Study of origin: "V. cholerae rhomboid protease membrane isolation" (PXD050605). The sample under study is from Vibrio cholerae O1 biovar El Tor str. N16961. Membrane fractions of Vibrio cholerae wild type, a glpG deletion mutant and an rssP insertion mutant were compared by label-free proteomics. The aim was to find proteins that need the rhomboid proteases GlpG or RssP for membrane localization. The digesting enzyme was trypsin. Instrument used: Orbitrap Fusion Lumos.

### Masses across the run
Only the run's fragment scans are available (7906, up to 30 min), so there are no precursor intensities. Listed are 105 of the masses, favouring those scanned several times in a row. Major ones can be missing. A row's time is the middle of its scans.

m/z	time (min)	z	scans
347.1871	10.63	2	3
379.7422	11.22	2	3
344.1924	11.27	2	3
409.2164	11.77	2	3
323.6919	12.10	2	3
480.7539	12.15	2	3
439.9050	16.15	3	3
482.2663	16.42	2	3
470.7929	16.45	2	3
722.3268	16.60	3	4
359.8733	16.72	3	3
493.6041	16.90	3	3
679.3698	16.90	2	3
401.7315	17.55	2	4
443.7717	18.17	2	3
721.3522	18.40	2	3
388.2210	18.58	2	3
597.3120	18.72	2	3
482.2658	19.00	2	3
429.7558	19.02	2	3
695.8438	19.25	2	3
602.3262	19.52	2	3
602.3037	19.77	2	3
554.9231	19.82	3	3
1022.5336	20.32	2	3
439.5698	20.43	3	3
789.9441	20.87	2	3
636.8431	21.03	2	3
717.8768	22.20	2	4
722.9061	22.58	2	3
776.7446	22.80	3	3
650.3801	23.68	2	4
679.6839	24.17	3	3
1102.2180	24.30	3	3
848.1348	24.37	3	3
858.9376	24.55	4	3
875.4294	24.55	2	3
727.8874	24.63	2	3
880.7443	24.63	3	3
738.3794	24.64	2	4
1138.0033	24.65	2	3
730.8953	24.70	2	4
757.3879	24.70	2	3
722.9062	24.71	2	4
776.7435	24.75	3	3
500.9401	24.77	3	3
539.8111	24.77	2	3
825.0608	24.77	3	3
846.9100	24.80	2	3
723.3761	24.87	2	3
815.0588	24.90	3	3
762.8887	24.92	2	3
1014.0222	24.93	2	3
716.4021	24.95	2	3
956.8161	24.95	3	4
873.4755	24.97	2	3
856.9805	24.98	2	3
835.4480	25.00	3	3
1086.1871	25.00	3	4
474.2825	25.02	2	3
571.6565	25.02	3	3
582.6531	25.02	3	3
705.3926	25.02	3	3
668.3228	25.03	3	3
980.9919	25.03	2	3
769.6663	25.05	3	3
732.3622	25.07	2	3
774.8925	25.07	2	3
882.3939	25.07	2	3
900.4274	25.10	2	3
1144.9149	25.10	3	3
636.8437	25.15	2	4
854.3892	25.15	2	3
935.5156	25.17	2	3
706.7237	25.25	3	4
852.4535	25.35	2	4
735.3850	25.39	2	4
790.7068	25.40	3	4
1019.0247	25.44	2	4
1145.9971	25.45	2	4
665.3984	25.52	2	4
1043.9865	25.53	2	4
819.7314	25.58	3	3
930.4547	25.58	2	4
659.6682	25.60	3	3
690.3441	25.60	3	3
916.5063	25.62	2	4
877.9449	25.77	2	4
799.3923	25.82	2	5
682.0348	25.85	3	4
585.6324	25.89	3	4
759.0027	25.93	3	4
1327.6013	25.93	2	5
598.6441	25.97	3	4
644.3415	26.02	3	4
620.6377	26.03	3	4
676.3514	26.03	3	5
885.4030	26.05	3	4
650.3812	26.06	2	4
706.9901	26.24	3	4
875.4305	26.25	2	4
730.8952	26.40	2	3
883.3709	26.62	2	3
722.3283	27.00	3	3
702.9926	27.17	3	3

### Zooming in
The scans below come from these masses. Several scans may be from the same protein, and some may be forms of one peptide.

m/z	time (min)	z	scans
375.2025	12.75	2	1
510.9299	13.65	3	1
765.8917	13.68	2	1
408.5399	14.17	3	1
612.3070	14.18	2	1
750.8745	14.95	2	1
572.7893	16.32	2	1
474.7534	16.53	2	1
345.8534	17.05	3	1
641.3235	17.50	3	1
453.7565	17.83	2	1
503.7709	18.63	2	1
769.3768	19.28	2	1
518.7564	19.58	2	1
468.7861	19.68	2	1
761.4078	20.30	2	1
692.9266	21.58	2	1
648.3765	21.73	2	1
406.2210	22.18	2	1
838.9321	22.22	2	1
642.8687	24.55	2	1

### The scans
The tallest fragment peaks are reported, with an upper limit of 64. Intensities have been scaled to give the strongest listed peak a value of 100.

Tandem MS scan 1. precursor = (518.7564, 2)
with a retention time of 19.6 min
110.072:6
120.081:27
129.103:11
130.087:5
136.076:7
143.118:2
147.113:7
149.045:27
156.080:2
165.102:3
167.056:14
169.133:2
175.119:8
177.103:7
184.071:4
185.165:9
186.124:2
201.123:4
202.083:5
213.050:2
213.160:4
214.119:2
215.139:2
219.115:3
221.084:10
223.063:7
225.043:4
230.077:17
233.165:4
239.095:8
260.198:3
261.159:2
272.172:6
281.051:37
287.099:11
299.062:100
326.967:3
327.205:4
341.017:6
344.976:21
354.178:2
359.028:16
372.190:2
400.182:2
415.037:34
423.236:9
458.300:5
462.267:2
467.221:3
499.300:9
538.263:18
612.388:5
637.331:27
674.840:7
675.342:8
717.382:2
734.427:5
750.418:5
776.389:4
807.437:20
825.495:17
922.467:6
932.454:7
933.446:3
Candidate: NDGLVDFTR
Reliability: near certain, 99%
Marked peaks: 175.119 is y1+, 423.236 is y3+, 538.263 is y4+, 637.331 is y5+, 750.418 is y6+, 807.437 is y7+, 922.467 is y8+, 230.077 is b2+, 287.099 is b3+, 400.182 is b4+, 213.050 is b2-NH3+, 202.083 is a2+, 372.190 is a4+, 120.081 is immonium F
Probable co-eluting peptide: IVNVLPQVR/2 at m/z 519.33, with 213.160 is b2+, 327.205 is b3+, 499.300 is y4+, 612.388 is y5+, 825.495 is y7+

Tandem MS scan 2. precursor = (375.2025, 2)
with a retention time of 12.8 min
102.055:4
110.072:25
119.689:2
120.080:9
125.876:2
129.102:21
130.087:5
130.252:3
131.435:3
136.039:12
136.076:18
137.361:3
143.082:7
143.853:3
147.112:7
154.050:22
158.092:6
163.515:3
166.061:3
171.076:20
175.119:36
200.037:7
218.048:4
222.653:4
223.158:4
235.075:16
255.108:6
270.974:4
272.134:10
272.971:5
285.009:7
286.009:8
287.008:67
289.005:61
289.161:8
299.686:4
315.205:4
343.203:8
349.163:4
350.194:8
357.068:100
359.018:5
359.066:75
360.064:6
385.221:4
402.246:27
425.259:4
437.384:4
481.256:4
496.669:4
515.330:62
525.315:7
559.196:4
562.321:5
Candidate: unassigned

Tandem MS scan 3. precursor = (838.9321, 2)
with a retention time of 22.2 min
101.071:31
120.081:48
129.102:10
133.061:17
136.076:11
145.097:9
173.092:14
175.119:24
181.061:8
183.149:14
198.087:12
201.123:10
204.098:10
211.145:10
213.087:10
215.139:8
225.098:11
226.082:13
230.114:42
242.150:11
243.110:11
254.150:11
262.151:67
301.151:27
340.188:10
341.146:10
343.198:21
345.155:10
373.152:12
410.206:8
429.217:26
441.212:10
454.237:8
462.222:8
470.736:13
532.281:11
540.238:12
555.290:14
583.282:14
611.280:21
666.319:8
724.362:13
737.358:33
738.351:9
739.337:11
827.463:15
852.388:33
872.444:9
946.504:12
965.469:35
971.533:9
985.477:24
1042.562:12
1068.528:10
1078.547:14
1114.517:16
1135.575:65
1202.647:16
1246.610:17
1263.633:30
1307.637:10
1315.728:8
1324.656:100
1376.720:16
Candidate: TAQLQGLIDASQFER
Reliability: near certain, 99%
Marked peaks: 175.119 is y1+, 666.319 is y5+, 737.358 is y6+, 852.388 is y7+, 965.469 is y8+, 1078.547 is y9+, 1135.575 is y10+, 1263.633 is y11+, 1376.720 is y12+, 173.092 is b2+, 301.151 is b3+, 1246.610 is y11-NH3+, 145.097 is a2+, 101.071 is immonium Q, 120.081 is immonium F

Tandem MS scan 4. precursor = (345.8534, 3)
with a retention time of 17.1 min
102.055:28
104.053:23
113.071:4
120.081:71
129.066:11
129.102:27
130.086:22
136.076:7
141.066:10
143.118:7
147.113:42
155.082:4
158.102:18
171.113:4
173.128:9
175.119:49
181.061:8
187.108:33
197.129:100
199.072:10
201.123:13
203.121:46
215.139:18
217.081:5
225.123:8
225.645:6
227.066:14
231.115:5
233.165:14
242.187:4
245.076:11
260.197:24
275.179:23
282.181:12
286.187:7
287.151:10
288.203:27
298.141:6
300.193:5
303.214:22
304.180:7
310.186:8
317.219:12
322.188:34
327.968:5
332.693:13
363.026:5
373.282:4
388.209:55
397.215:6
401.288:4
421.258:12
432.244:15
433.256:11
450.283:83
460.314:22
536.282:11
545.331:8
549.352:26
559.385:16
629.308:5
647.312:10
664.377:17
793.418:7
Candidate: ELEDVFRK
Reliability: near certain, 99%
Marked peaks: 147.113 is y1+, 303.214 is y2+, 450.283 is y3+, 225.645 is y3++, 549.352 is y4+, 275.179 is y4++, 664.377 is y5+, 332.693 is y5++, 793.418 is y6+, 397.215 is y6++, 129.102 is y1-H2O+, 130.086 is y1-NH3+, 286.187 is y2-NH3+, 433.256 is y3-NH3+, 388.209 is y6-H2O++, 225.123 is b2-H2O+, 102.055 is a1+, 215.139 is a2+, 120.081 is immonium F

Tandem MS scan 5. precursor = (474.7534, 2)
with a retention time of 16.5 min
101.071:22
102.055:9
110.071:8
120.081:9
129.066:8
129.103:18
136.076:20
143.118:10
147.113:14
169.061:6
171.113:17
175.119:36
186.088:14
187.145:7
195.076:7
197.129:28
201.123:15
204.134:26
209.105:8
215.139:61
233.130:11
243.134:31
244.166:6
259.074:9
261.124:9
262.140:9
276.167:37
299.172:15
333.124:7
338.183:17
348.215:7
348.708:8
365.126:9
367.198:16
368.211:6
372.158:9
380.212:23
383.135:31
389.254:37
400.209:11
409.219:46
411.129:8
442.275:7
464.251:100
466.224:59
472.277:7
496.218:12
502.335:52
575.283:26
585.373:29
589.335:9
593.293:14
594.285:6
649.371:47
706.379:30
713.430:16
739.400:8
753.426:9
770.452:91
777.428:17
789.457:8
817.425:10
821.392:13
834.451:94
Candidate: EILEPYGK
Reliability: near certain, 99%
Marked peaks: 147.113 is y1+, 204.134 is y2+, 367.198 is y3+, 464.251 is y4+, 593.293 is y5+, 706.379 is y6+, 243.134 is b2+, 129.103 is y1-H2O+, 575.283 is y5-H2O+, 102.055 is a1+, 215.139 is a2+, 136.076 is immonium Y
Probable co-eluting peptide: IGQM(+15.99)LLTR/2 at m/z 474.27, with 171.113 is b2+, 175.119 is y1+, 276.167 is y2+, 299.172 is b3+, 389.254 is y3+, 502.335 is y4+, 649.371 is y5+, 777.428 is y6+, 834.451 is y7+

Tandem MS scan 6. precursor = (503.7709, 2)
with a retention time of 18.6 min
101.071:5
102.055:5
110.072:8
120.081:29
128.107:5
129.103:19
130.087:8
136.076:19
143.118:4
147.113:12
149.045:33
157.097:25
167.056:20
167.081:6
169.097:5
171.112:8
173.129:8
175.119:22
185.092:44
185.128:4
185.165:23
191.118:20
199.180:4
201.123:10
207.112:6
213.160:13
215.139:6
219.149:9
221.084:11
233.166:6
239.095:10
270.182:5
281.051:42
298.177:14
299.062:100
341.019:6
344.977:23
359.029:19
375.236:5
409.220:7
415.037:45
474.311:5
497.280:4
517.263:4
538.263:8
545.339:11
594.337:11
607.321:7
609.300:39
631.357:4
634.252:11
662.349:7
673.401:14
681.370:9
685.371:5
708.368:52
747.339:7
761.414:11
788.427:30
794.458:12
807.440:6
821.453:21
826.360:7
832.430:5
Candidate: AFDGAAVLSR
Reliability: very likely, 90%
Marked peaks: 175.119 is y1+, 375.236 is y3+, 545.339 is y5+, 673.401 is y7+, 788.427 is y8+, 832.430 is b9+, 191.118 is a2+, 120.081 is immonium F

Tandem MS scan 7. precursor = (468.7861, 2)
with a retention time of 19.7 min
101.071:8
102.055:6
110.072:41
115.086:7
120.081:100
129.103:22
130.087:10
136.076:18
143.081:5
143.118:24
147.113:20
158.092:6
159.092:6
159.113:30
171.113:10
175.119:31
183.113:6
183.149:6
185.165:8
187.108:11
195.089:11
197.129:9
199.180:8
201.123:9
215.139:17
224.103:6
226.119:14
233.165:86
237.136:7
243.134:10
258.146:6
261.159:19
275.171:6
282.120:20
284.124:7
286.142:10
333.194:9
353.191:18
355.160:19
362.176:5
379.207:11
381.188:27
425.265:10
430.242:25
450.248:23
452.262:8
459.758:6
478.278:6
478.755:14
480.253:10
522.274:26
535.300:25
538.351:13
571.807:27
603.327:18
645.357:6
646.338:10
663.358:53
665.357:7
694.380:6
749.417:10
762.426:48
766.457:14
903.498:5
Candidate: GLDLILHR
Reliability: near certain, 99%
Marked peaks: 175.119 is y1+, 425.265 is y3+, 538.351 is y4+, 766.457 is y6+, 171.113 is b2+, 286.142 is b3+, 158.092 is y1-NH3+, 261.159 is y4-NH3++, 749.417 is y6-NH3+, 143.118 is a2+, 258.146 is a3+, 110.072 is immonium H
Probable co-eluting peptide: FIVSGHVQGVGFR/3 at m/z 468.26, with 478.278 is y4+, 535.300 is y5+, 663.358 is y6+, 762.426 is y7+

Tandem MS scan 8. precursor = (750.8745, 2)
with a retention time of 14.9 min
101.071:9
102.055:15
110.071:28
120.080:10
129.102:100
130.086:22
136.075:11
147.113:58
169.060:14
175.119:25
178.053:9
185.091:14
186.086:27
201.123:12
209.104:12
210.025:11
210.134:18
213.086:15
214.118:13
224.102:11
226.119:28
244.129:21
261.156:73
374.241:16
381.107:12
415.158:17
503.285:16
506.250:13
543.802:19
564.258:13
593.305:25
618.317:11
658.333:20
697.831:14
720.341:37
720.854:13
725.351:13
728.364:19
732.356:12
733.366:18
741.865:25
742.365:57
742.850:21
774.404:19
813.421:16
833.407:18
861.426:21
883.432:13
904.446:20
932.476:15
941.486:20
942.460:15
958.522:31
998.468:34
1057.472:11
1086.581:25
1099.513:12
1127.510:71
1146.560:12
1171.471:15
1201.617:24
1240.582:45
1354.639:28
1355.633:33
Candidate: ANNDQALRDELNK
Reliability: near certain, 99%
Marked peaks: 147.113 is y1+, 261.156 is y2+, 374.241 is y3+, 503.285 is y4+, 618.317 is y5+, 774.404 is y6+, 958.522 is y8+, 1086.581 is y9+, 543.802 is y9++, 1201.617 is y10+, 658.333 is y11++, 186.086 is b2+, 415.158 is b4+, 883.432 is b8+, 998.468 is b9+, 1127.510 is b10+, 564.258 is b10++, 1240.582 is b11+, 1354.639 is b12+, 129.102 is y1-H2O+, 130.086 is y1-NH3+, 244.129 is y2-NH3+, 169.060 is b2-NH3+, 1099.513 is a10+, 741.865 is precursor-H2O++, 742.365 is precursor-NH3++, 101.071 is immonium Q, 102.055 is immonium E, 1355.633 is b12+ isotope

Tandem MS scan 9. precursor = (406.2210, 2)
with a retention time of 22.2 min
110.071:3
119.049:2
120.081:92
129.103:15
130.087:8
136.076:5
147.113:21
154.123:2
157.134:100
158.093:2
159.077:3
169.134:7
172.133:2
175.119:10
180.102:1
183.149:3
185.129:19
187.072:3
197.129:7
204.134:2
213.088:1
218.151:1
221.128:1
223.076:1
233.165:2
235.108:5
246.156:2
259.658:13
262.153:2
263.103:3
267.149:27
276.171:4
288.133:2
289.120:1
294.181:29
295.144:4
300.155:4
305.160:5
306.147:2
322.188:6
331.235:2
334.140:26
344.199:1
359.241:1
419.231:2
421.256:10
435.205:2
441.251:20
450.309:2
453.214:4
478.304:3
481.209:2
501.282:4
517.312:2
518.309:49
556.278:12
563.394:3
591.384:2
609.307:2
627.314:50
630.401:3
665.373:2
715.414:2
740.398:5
Candidate: ALADFFK
Reliability: near certain, 99%
Marked peaks: 147.113 is y1+, 294.181 is y2+, 441.251 is y3+, 556.278 is y4+, 627.314 is y5+, 740.398 is y6+, 185.129 is b2+, 129.103 is y1-H2O+, 130.087 is y1-NH3+, 276.171 is y2-H2O+, 609.307 is y5-H2O+, 157.134 is a2+, 159.077 is AD-CO internal, 187.072 is AD internal, 235.108 is DF-CO internal, 263.103 is DF internal, 267.149 is FF-CO internal, 295.144 is FF internal, 300.155 is LAD internal, 334.140 is ADF internal, 481.209 is ADFF internal, 120.081 is immonium F

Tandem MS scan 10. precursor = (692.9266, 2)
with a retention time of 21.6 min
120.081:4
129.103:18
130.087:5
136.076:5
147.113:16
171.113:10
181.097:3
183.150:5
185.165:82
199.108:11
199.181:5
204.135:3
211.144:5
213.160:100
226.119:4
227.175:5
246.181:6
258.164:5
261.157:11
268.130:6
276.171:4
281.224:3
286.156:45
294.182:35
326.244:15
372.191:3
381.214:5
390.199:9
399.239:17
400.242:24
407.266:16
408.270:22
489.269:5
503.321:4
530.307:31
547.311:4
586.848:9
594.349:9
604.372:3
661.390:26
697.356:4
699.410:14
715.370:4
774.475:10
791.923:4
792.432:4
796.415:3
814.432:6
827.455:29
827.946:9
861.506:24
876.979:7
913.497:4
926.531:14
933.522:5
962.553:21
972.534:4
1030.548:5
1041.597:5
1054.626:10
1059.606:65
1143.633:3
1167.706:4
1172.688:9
Candidate: LVLPTSIGTSAVVK
Reliability: near certain, 99%
Marked peaks: 147.113 is y1+, 246.181 is y2+, 503.321 is y5+, 604.372 is y6+, 661.390 is y7+, 774.475 is y8+, 861.506 is y9+, 962.553 is y10+, 1059.606 is y11+, 530.307 is y11++, 1172.688 is y12+, 586.848 is y12++, 213.160 is b2+, 326.244 is b3+, 129.103 is y1-H2O+, 130.087 is y1-NH3+, 1041.597 is y11-H2O+, 185.165 is a2+, 171.113 is IG internal, 181.097 is PT-H2O internal, 183.150 is LP-CO internal, 199.108 is PT internal, 211.144 is LP internal
Probable co-eluting peptide: VLLVANGEDIKVGAPLVEGGK/3 at m/z 693.40, with 204.135 is y2+, 261.157 is y3+, 390.199 is y4+, 489.269 is y5+, 926.531 is y10+, 1054.626 is y11+, 1167.706 is y12+

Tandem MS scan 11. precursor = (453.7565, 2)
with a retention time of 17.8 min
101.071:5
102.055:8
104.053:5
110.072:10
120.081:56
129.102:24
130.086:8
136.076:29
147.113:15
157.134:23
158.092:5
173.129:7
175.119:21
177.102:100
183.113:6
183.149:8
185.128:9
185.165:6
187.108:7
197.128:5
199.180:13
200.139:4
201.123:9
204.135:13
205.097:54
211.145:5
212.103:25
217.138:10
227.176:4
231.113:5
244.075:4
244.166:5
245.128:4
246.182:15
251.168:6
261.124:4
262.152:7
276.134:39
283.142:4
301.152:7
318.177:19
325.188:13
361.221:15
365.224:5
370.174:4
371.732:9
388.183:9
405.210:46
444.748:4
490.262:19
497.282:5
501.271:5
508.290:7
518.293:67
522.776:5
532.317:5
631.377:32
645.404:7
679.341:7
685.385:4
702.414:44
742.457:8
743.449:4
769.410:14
Candidate: GFAIISNGK
Reliability: near certain, 99%
Marked peaks: 147.113 is y1+, 204.135 is y2+, 318.177 is y3+, 405.210 is y4+, 518.293 is y5+, 631.377 is y6+, 702.414 is y7+, 205.097 is b2+, 276.134 is b3+, 129.102 is y1-H2O+, 130.086 is y1-NH3+, 187.108 is y2-NH3+, 301.152 is y3-NH3+, 388.183 is y4-NH3+, 501.271 is y5-NH3+, 685.385 is y7-NH3+, 177.102 is a2+, 444.748 is precursor-H2O++, 157.134 is AI-CO internal, 173.129 is IS-CO internal, 183.113 is IS-H2O internal, 185.128 is AI internal, 199.180 is II-CO internal, 201.123 is IS internal, 227.176 is II internal, 120.081 is immonium F

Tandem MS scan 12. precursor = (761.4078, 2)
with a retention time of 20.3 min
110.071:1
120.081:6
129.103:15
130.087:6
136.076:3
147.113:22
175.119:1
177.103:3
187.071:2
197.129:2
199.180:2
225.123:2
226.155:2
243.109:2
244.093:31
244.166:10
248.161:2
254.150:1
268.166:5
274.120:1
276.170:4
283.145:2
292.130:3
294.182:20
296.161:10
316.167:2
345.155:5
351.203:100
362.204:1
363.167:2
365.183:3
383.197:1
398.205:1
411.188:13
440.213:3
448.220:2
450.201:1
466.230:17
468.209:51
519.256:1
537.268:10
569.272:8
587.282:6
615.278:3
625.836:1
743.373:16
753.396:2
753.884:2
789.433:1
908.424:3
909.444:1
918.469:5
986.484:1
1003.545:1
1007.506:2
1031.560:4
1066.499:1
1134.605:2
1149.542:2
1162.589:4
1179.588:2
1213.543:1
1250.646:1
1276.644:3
Candidate: LLRDYQELMNVK
Reliability: very likely, 85%
Marked peaks: 147.113 is y1+, 789.433 is b6+, 918.469 is b7+, 1031.560 is b8+, 1162.589 is b9+, 1276.644 is b10+, 129.103 is y1-H2O+, 130.087 is y1-NH3+, 1007.506 is y8-NH3+, 199.180 is a2+, 1134.605 is a9+, 136.076 is immonium Y

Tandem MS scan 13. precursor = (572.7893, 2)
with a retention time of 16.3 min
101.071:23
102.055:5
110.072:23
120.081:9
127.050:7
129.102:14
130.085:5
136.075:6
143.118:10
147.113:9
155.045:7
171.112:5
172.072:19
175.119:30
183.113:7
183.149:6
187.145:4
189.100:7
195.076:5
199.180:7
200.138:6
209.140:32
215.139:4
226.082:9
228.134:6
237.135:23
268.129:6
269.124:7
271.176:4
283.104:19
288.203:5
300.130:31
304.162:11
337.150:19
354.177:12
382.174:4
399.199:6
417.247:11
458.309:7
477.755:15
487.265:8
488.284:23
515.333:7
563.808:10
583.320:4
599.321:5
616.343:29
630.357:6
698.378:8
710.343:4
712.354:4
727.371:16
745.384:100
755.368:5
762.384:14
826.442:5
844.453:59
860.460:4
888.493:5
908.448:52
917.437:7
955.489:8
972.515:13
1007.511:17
Candidate: HVYDDVQLR
Reliability: near certain, 99%
Marked peaks: 175.119 is y1+, 288.203 is y2+, 515.333 is y4+, 630.357 is y5+, 745.384 is y6+, 908.448 is y7+, 1007.511 is y8+, 237.135 is b2+, 271.176 is y2-NH3+, 727.371 is y6-H2O+, 209.140 is a2+, 101.071 is immonium Q, 110.072 is immonium H, 136.075 is immonium Y
Probable co-eluting peptide: GNQVEQALER/2 at m/z 572.29, with 172.072 is b2+, 300.130 is b3+, 304.162 is y2+, 399.199 is b4+, 417.247 is y3+, 488.284 is y4+, 616.343 is y5+, 844.453 is y7+, 972.515 is y8+

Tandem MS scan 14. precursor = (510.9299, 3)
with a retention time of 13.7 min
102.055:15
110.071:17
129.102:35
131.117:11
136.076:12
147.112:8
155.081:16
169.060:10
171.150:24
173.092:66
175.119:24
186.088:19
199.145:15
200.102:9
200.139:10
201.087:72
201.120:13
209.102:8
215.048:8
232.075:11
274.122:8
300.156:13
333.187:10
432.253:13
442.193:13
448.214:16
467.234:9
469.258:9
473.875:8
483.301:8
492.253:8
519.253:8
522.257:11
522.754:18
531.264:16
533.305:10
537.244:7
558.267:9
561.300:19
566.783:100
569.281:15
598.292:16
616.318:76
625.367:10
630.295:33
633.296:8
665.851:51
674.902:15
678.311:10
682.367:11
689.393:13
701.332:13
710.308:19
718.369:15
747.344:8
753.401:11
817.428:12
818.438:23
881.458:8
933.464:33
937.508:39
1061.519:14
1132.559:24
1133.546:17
Candidate: AEVVAQDEKESGIR
Reliability: near certain, 99%
Marked peaks: 175.119 is y1+, 432.253 is y4+, 561.300 is y5+, 689.393 is y6+, 818.438 is y7+, 933.464 is y8+, 467.234 is y8++, 1061.519 is y9+, 531.264 is y9++, 1132.559 is y10+, 566.783 is y10++, 616.318 is y11++, 665.851 is y12++, 201.087 is b2+, 300.156 is b3+, 522.257 is y9-H2O++, 522.754 is y9-NH3++, 558.267 is y10-NH3++, 173.092 is a2+, 171.150 is VV-CO internal, 199.145 is VV internal, 200.102 is AQ internal, 102.055 is immonium E
Probable co-eluting peptide: LC(+57.02)GSSM(+15.99)QALHDAAR/3 at m/z 511.57, with 274.122 is b2+, 569.281 is y5+, 682.367 is y6+, 753.401 is y7+, 881.458 is y8+

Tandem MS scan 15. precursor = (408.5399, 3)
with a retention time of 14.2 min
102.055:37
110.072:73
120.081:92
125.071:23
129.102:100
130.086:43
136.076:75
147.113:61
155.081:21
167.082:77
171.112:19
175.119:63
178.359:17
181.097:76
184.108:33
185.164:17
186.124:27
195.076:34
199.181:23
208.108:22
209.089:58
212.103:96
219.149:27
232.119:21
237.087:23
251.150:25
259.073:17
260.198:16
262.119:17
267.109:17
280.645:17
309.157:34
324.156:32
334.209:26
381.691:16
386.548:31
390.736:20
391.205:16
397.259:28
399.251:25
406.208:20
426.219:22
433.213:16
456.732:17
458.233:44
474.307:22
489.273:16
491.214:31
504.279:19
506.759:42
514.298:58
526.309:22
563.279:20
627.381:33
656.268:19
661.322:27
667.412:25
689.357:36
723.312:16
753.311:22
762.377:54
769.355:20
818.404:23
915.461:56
Candidate: PNPPEYEHLK
Reliability: near certain, 99%
Marked peaks: 147.113 is y1+, 260.198 is y2+, 397.259 is y3+, 689.357 is y5+, 818.404 is y6+, 915.461 is y7+, 458.233 is y7++, 506.759 is y8++, 212.103 is b2+, 309.157 is b3+, 406.208 is b4+, 129.102 is y1-H2O+, 130.086 is y1-NH3+, 195.076 is b2-NH3+, 184.108 is a2+, 324.156 is PPE internal, 656.268 is PEYEH internal, 769.355 is PEYEHL internal, 102.055 is immonium E, 110.072 is immonium H, 136.076 is immonium Y

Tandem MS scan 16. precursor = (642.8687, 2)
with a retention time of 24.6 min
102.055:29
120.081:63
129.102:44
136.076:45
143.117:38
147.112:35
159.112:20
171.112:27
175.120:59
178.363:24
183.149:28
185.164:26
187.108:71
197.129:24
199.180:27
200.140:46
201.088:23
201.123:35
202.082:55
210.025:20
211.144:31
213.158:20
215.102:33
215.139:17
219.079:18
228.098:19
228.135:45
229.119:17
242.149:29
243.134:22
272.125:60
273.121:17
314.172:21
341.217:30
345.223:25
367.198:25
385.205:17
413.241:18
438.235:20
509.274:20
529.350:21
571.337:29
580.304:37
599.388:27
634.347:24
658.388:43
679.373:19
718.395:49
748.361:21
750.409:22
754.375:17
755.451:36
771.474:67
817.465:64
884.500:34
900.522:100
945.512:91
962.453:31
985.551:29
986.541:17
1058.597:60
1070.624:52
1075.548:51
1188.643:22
Candidate: SVLTELAPWLR
Reliability: very likely, 90%
Marked peaks: 175.120 is y1+, 571.337 is y4+, 755.451 is y6+, 884.500 is y7+, 985.551 is y8+, 187.108 is b2+, 159.112 is a2+, 102.055 is immonium E
Probable co-eluting peptide: DVGIEIEAIAVR/2 at m/z 642.86, with 215.102 is b2+, 272.125 is b3+, 345.223 is y3+, 529.350 is y5+, 658.388 is y6+, 771.474 is y7+, 900.522 is y8+, 1070.624 is y10+

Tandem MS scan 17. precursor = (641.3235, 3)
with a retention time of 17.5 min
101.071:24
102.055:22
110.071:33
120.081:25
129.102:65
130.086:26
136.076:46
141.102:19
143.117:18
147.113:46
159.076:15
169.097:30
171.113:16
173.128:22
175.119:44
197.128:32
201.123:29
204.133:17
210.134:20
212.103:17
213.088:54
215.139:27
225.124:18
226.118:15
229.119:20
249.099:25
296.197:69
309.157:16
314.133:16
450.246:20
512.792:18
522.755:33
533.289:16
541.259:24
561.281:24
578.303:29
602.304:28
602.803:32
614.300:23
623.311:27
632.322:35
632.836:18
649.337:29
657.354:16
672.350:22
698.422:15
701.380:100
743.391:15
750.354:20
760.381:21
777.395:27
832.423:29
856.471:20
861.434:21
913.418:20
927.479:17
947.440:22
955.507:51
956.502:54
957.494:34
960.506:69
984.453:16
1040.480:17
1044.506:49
Candidate: QAHLQAQTPDMPASALDK
Reliability: very likely, 90%
Marked peaks: 147.113 is y1+, 533.289 is y5+, 701.380 is y7+, 832.423 is y8+, 947.440 is y9+, 1044.506 is y10+, 522.755 is y10++, 450.246 is b4+, 578.303 is b5+, 649.337 is b6+, 777.395 is b7+, 129.102 is y1-H2O+, 130.086 is y1-NH3+, 561.281 is b5-NH3+, 632.322 is b6-NH3+, 760.381 is b7-NH3+, 861.434 is b8-NH3+, 957.494 is b9-H2O+, 101.071 is a1+, 314.133 is TPD internal, 110.071 is immonium H

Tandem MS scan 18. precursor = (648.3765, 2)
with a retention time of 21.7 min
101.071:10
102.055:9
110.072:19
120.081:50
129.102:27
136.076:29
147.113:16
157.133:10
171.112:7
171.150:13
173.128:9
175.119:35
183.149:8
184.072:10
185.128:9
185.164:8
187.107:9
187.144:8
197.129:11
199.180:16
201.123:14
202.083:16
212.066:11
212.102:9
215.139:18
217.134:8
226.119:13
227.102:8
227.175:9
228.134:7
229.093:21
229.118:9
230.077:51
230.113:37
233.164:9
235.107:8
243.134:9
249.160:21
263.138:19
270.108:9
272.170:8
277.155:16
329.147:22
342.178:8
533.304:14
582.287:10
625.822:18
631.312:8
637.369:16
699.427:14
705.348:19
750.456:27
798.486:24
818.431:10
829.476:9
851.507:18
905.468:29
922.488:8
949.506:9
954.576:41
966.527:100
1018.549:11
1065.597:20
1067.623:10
Candidate: NNLGVVSLNLPR
Reliability: very likely, 90%
Marked peaks: 175.119 is y1+, 272.170 is y2+, 798.486 is y7+, 954.576 is y9+, 229.093 is b2+, 342.178 is b3+, 212.066 is b2-NH3+

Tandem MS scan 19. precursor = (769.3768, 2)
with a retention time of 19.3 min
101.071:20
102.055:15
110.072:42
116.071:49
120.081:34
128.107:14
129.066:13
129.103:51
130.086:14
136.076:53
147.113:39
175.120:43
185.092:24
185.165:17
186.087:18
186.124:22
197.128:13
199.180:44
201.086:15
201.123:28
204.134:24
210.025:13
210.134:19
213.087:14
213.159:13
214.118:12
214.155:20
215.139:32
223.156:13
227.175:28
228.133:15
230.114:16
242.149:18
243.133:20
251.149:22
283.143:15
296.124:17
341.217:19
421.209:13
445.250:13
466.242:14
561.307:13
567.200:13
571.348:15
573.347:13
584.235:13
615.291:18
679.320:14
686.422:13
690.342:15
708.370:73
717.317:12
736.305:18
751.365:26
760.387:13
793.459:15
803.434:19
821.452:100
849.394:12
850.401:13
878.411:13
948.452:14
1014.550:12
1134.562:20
Candidate: HINTIELPSESSNP
Reliability: near certain, 99%
Marked peaks: 116.071 is y1+, 230.114 is y2+, 251.149 is b2+, 466.242 is b4+, 708.370 is b6+, 821.452 is b7+, 213.087 is y2-NH3+, 803.434 is b7-H2O+, 223.156 is a2+, 793.459 is a7+, 102.055 is immonium E, 110.072 is immonium H

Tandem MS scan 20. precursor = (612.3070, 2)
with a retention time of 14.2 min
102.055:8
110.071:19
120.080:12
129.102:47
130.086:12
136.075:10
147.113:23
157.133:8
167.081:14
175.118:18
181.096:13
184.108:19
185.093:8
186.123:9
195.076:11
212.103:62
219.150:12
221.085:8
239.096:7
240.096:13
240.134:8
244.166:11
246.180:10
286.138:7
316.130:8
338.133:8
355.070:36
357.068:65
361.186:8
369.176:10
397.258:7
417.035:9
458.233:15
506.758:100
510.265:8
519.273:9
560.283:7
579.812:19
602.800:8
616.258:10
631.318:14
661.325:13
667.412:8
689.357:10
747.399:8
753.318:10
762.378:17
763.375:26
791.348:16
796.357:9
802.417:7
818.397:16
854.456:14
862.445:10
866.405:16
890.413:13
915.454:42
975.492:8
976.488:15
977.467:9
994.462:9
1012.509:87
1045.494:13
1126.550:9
Same neutral mass as scan 15, in a different charge state and at about the same time. The peaks in common include that scan's b2+, y1+, y3+, y5+, y6+, y7+, y7++ and y8++.
Candidate: PNPPEYEHLK
Reliability: near certain, 99%
Marked peaks: 147.113 is y1+, 397.258 is y3+, 689.357 is y5+, 818.397 is y6+, 915.454 is y7+, 458.233 is y7++, 1012.509 is y8+, 506.758 is y8++, 1126.550 is y9+, 212.103 is b2+, 129.102 is y1-H2O+, 130.086 is y1-NH3+, 195.076 is b2-NH3+, 184.108 is a2+, 616.258 is PPEYE internal, 753.318 is PPEYEH internal, 102.055 is immonium E, 110.071 is immonium H, 136.075 is immonium Y

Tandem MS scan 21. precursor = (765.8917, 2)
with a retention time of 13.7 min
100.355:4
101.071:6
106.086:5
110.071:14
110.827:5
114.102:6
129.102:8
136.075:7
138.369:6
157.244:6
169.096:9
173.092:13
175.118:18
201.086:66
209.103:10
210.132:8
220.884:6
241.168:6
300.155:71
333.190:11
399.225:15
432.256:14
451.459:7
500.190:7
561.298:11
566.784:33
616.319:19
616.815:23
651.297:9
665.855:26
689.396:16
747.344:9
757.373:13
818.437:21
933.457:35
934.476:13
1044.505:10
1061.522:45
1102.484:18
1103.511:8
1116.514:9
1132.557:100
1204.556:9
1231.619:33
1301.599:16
The same neutral mass as scan 14, at another charge and at about the same time. Recurring here: scan 14's y6+, y7+, y8+, y9+, y10+, y10++, y11++ and y12++.
Candidate: AEVVAQDEKESGIR
Reliability: near certain, 99%
Marked peaks: 175.118 is y1+, 432.256 is y4+, 561.298 is y5+, 689.396 is y6+, 818.437 is y7+, 933.457 is y8+, 1061.522 is y9+, 1132.557 is y10+, 566.784 is y10++, 1231.619 is y11+, 616.319 is y11++, 665.855 is y12++, 201.086 is b2+, 300.155 is b3+, 399.225 is b4+, 1044.505 is y9-NH3+, 173.092 is a2+, 757.373 is precursor-NH3++, 101.071 is immonium Q, 616.815 is y11++ isotope

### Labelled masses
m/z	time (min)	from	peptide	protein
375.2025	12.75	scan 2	unlabelled	-
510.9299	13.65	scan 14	AEVVAQDEKESGIR	aroB
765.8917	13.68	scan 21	AEVVAQDEKESGIR	aroB
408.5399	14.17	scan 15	PNPPEYEHLK	capV
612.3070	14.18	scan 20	PNPPEYEHLK	capV
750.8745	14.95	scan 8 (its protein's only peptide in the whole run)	ANNDQALRDELNK	ccmI (rests on one peptide)
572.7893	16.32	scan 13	HVYDDVQLR	Anaerobic ribonucleoside-triphosphate reductase (Q9KM77)
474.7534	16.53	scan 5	EILEPYGK	pyrF
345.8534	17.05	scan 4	ELEDVFRK	capV
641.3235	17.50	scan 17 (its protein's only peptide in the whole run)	QAHLQAQTPDMPASALDK	Signal peptidase I (Q9KPB1) (rests on one peptide)
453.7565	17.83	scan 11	GFAIISNGK	VC_1209
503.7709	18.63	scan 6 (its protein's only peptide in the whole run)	AFDGAAVLSR	Fumarylacetoacetase-like C-terminal domain-containing protein (Q9KKU6) (rests on one peptide)
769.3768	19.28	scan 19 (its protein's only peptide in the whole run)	HINTIELPSESSNP	Deoxycytidylate deaminase, putative (Q9KLA6) (rests on one peptide)
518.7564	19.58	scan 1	NDGLVDFTR	ADP-heptose--LPS heptosyltransferase II, putative (Q9KVC3)
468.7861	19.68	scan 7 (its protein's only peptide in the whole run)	GLDLILHR	Phospholipid/glycerol acyltransferase domain-containing protein (Q9KQN2) (rests on one peptide)
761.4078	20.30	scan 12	LLRDYQELMNVK	-
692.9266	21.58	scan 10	LVLPTSIGTSAVVK	aroB
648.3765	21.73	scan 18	NNLGVVSLNLPR	Anaerobic ribonucleoside-triphosphate reductase (Q9KM77)
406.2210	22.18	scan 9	ALADFFK	capV
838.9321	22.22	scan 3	TAQLQGLIDASQFER	aroB
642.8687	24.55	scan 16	SVLTELAPWLR	ADP-heptose--LPS heptosyltransferase II, putative (Q9KVC3)

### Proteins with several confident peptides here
- Scans 1 and 16: 2 peptides of ADP-heptose--LPS heptosyltransferase II, putative (VC_0223, Q9KVC3). These scans cover residues 249-257 and 331-341 of its 345 residues.
- Scans 3, 10, 14 and 21: 3 peptides of 3-dehydroquinate synthase (aroB, Q9KNV2). These scans cover residues 226-239, 277-291 and 331-344 of its 361 residues.
- Scans 4, 9, 15 and 20: 3 peptides of cGAMP-activated phospholipase (capV, Q9KVG8). These scans cover residues 2-11, 79-86 and 342-348 of its 355 residues.
- Scans 13 and 18: 2 peptides of Anaerobic ribonucleoside-triphosphate reductase (VC_A0511, Q9KM77). These scans cover residues 403-414 and 506-514 of its 706 residues.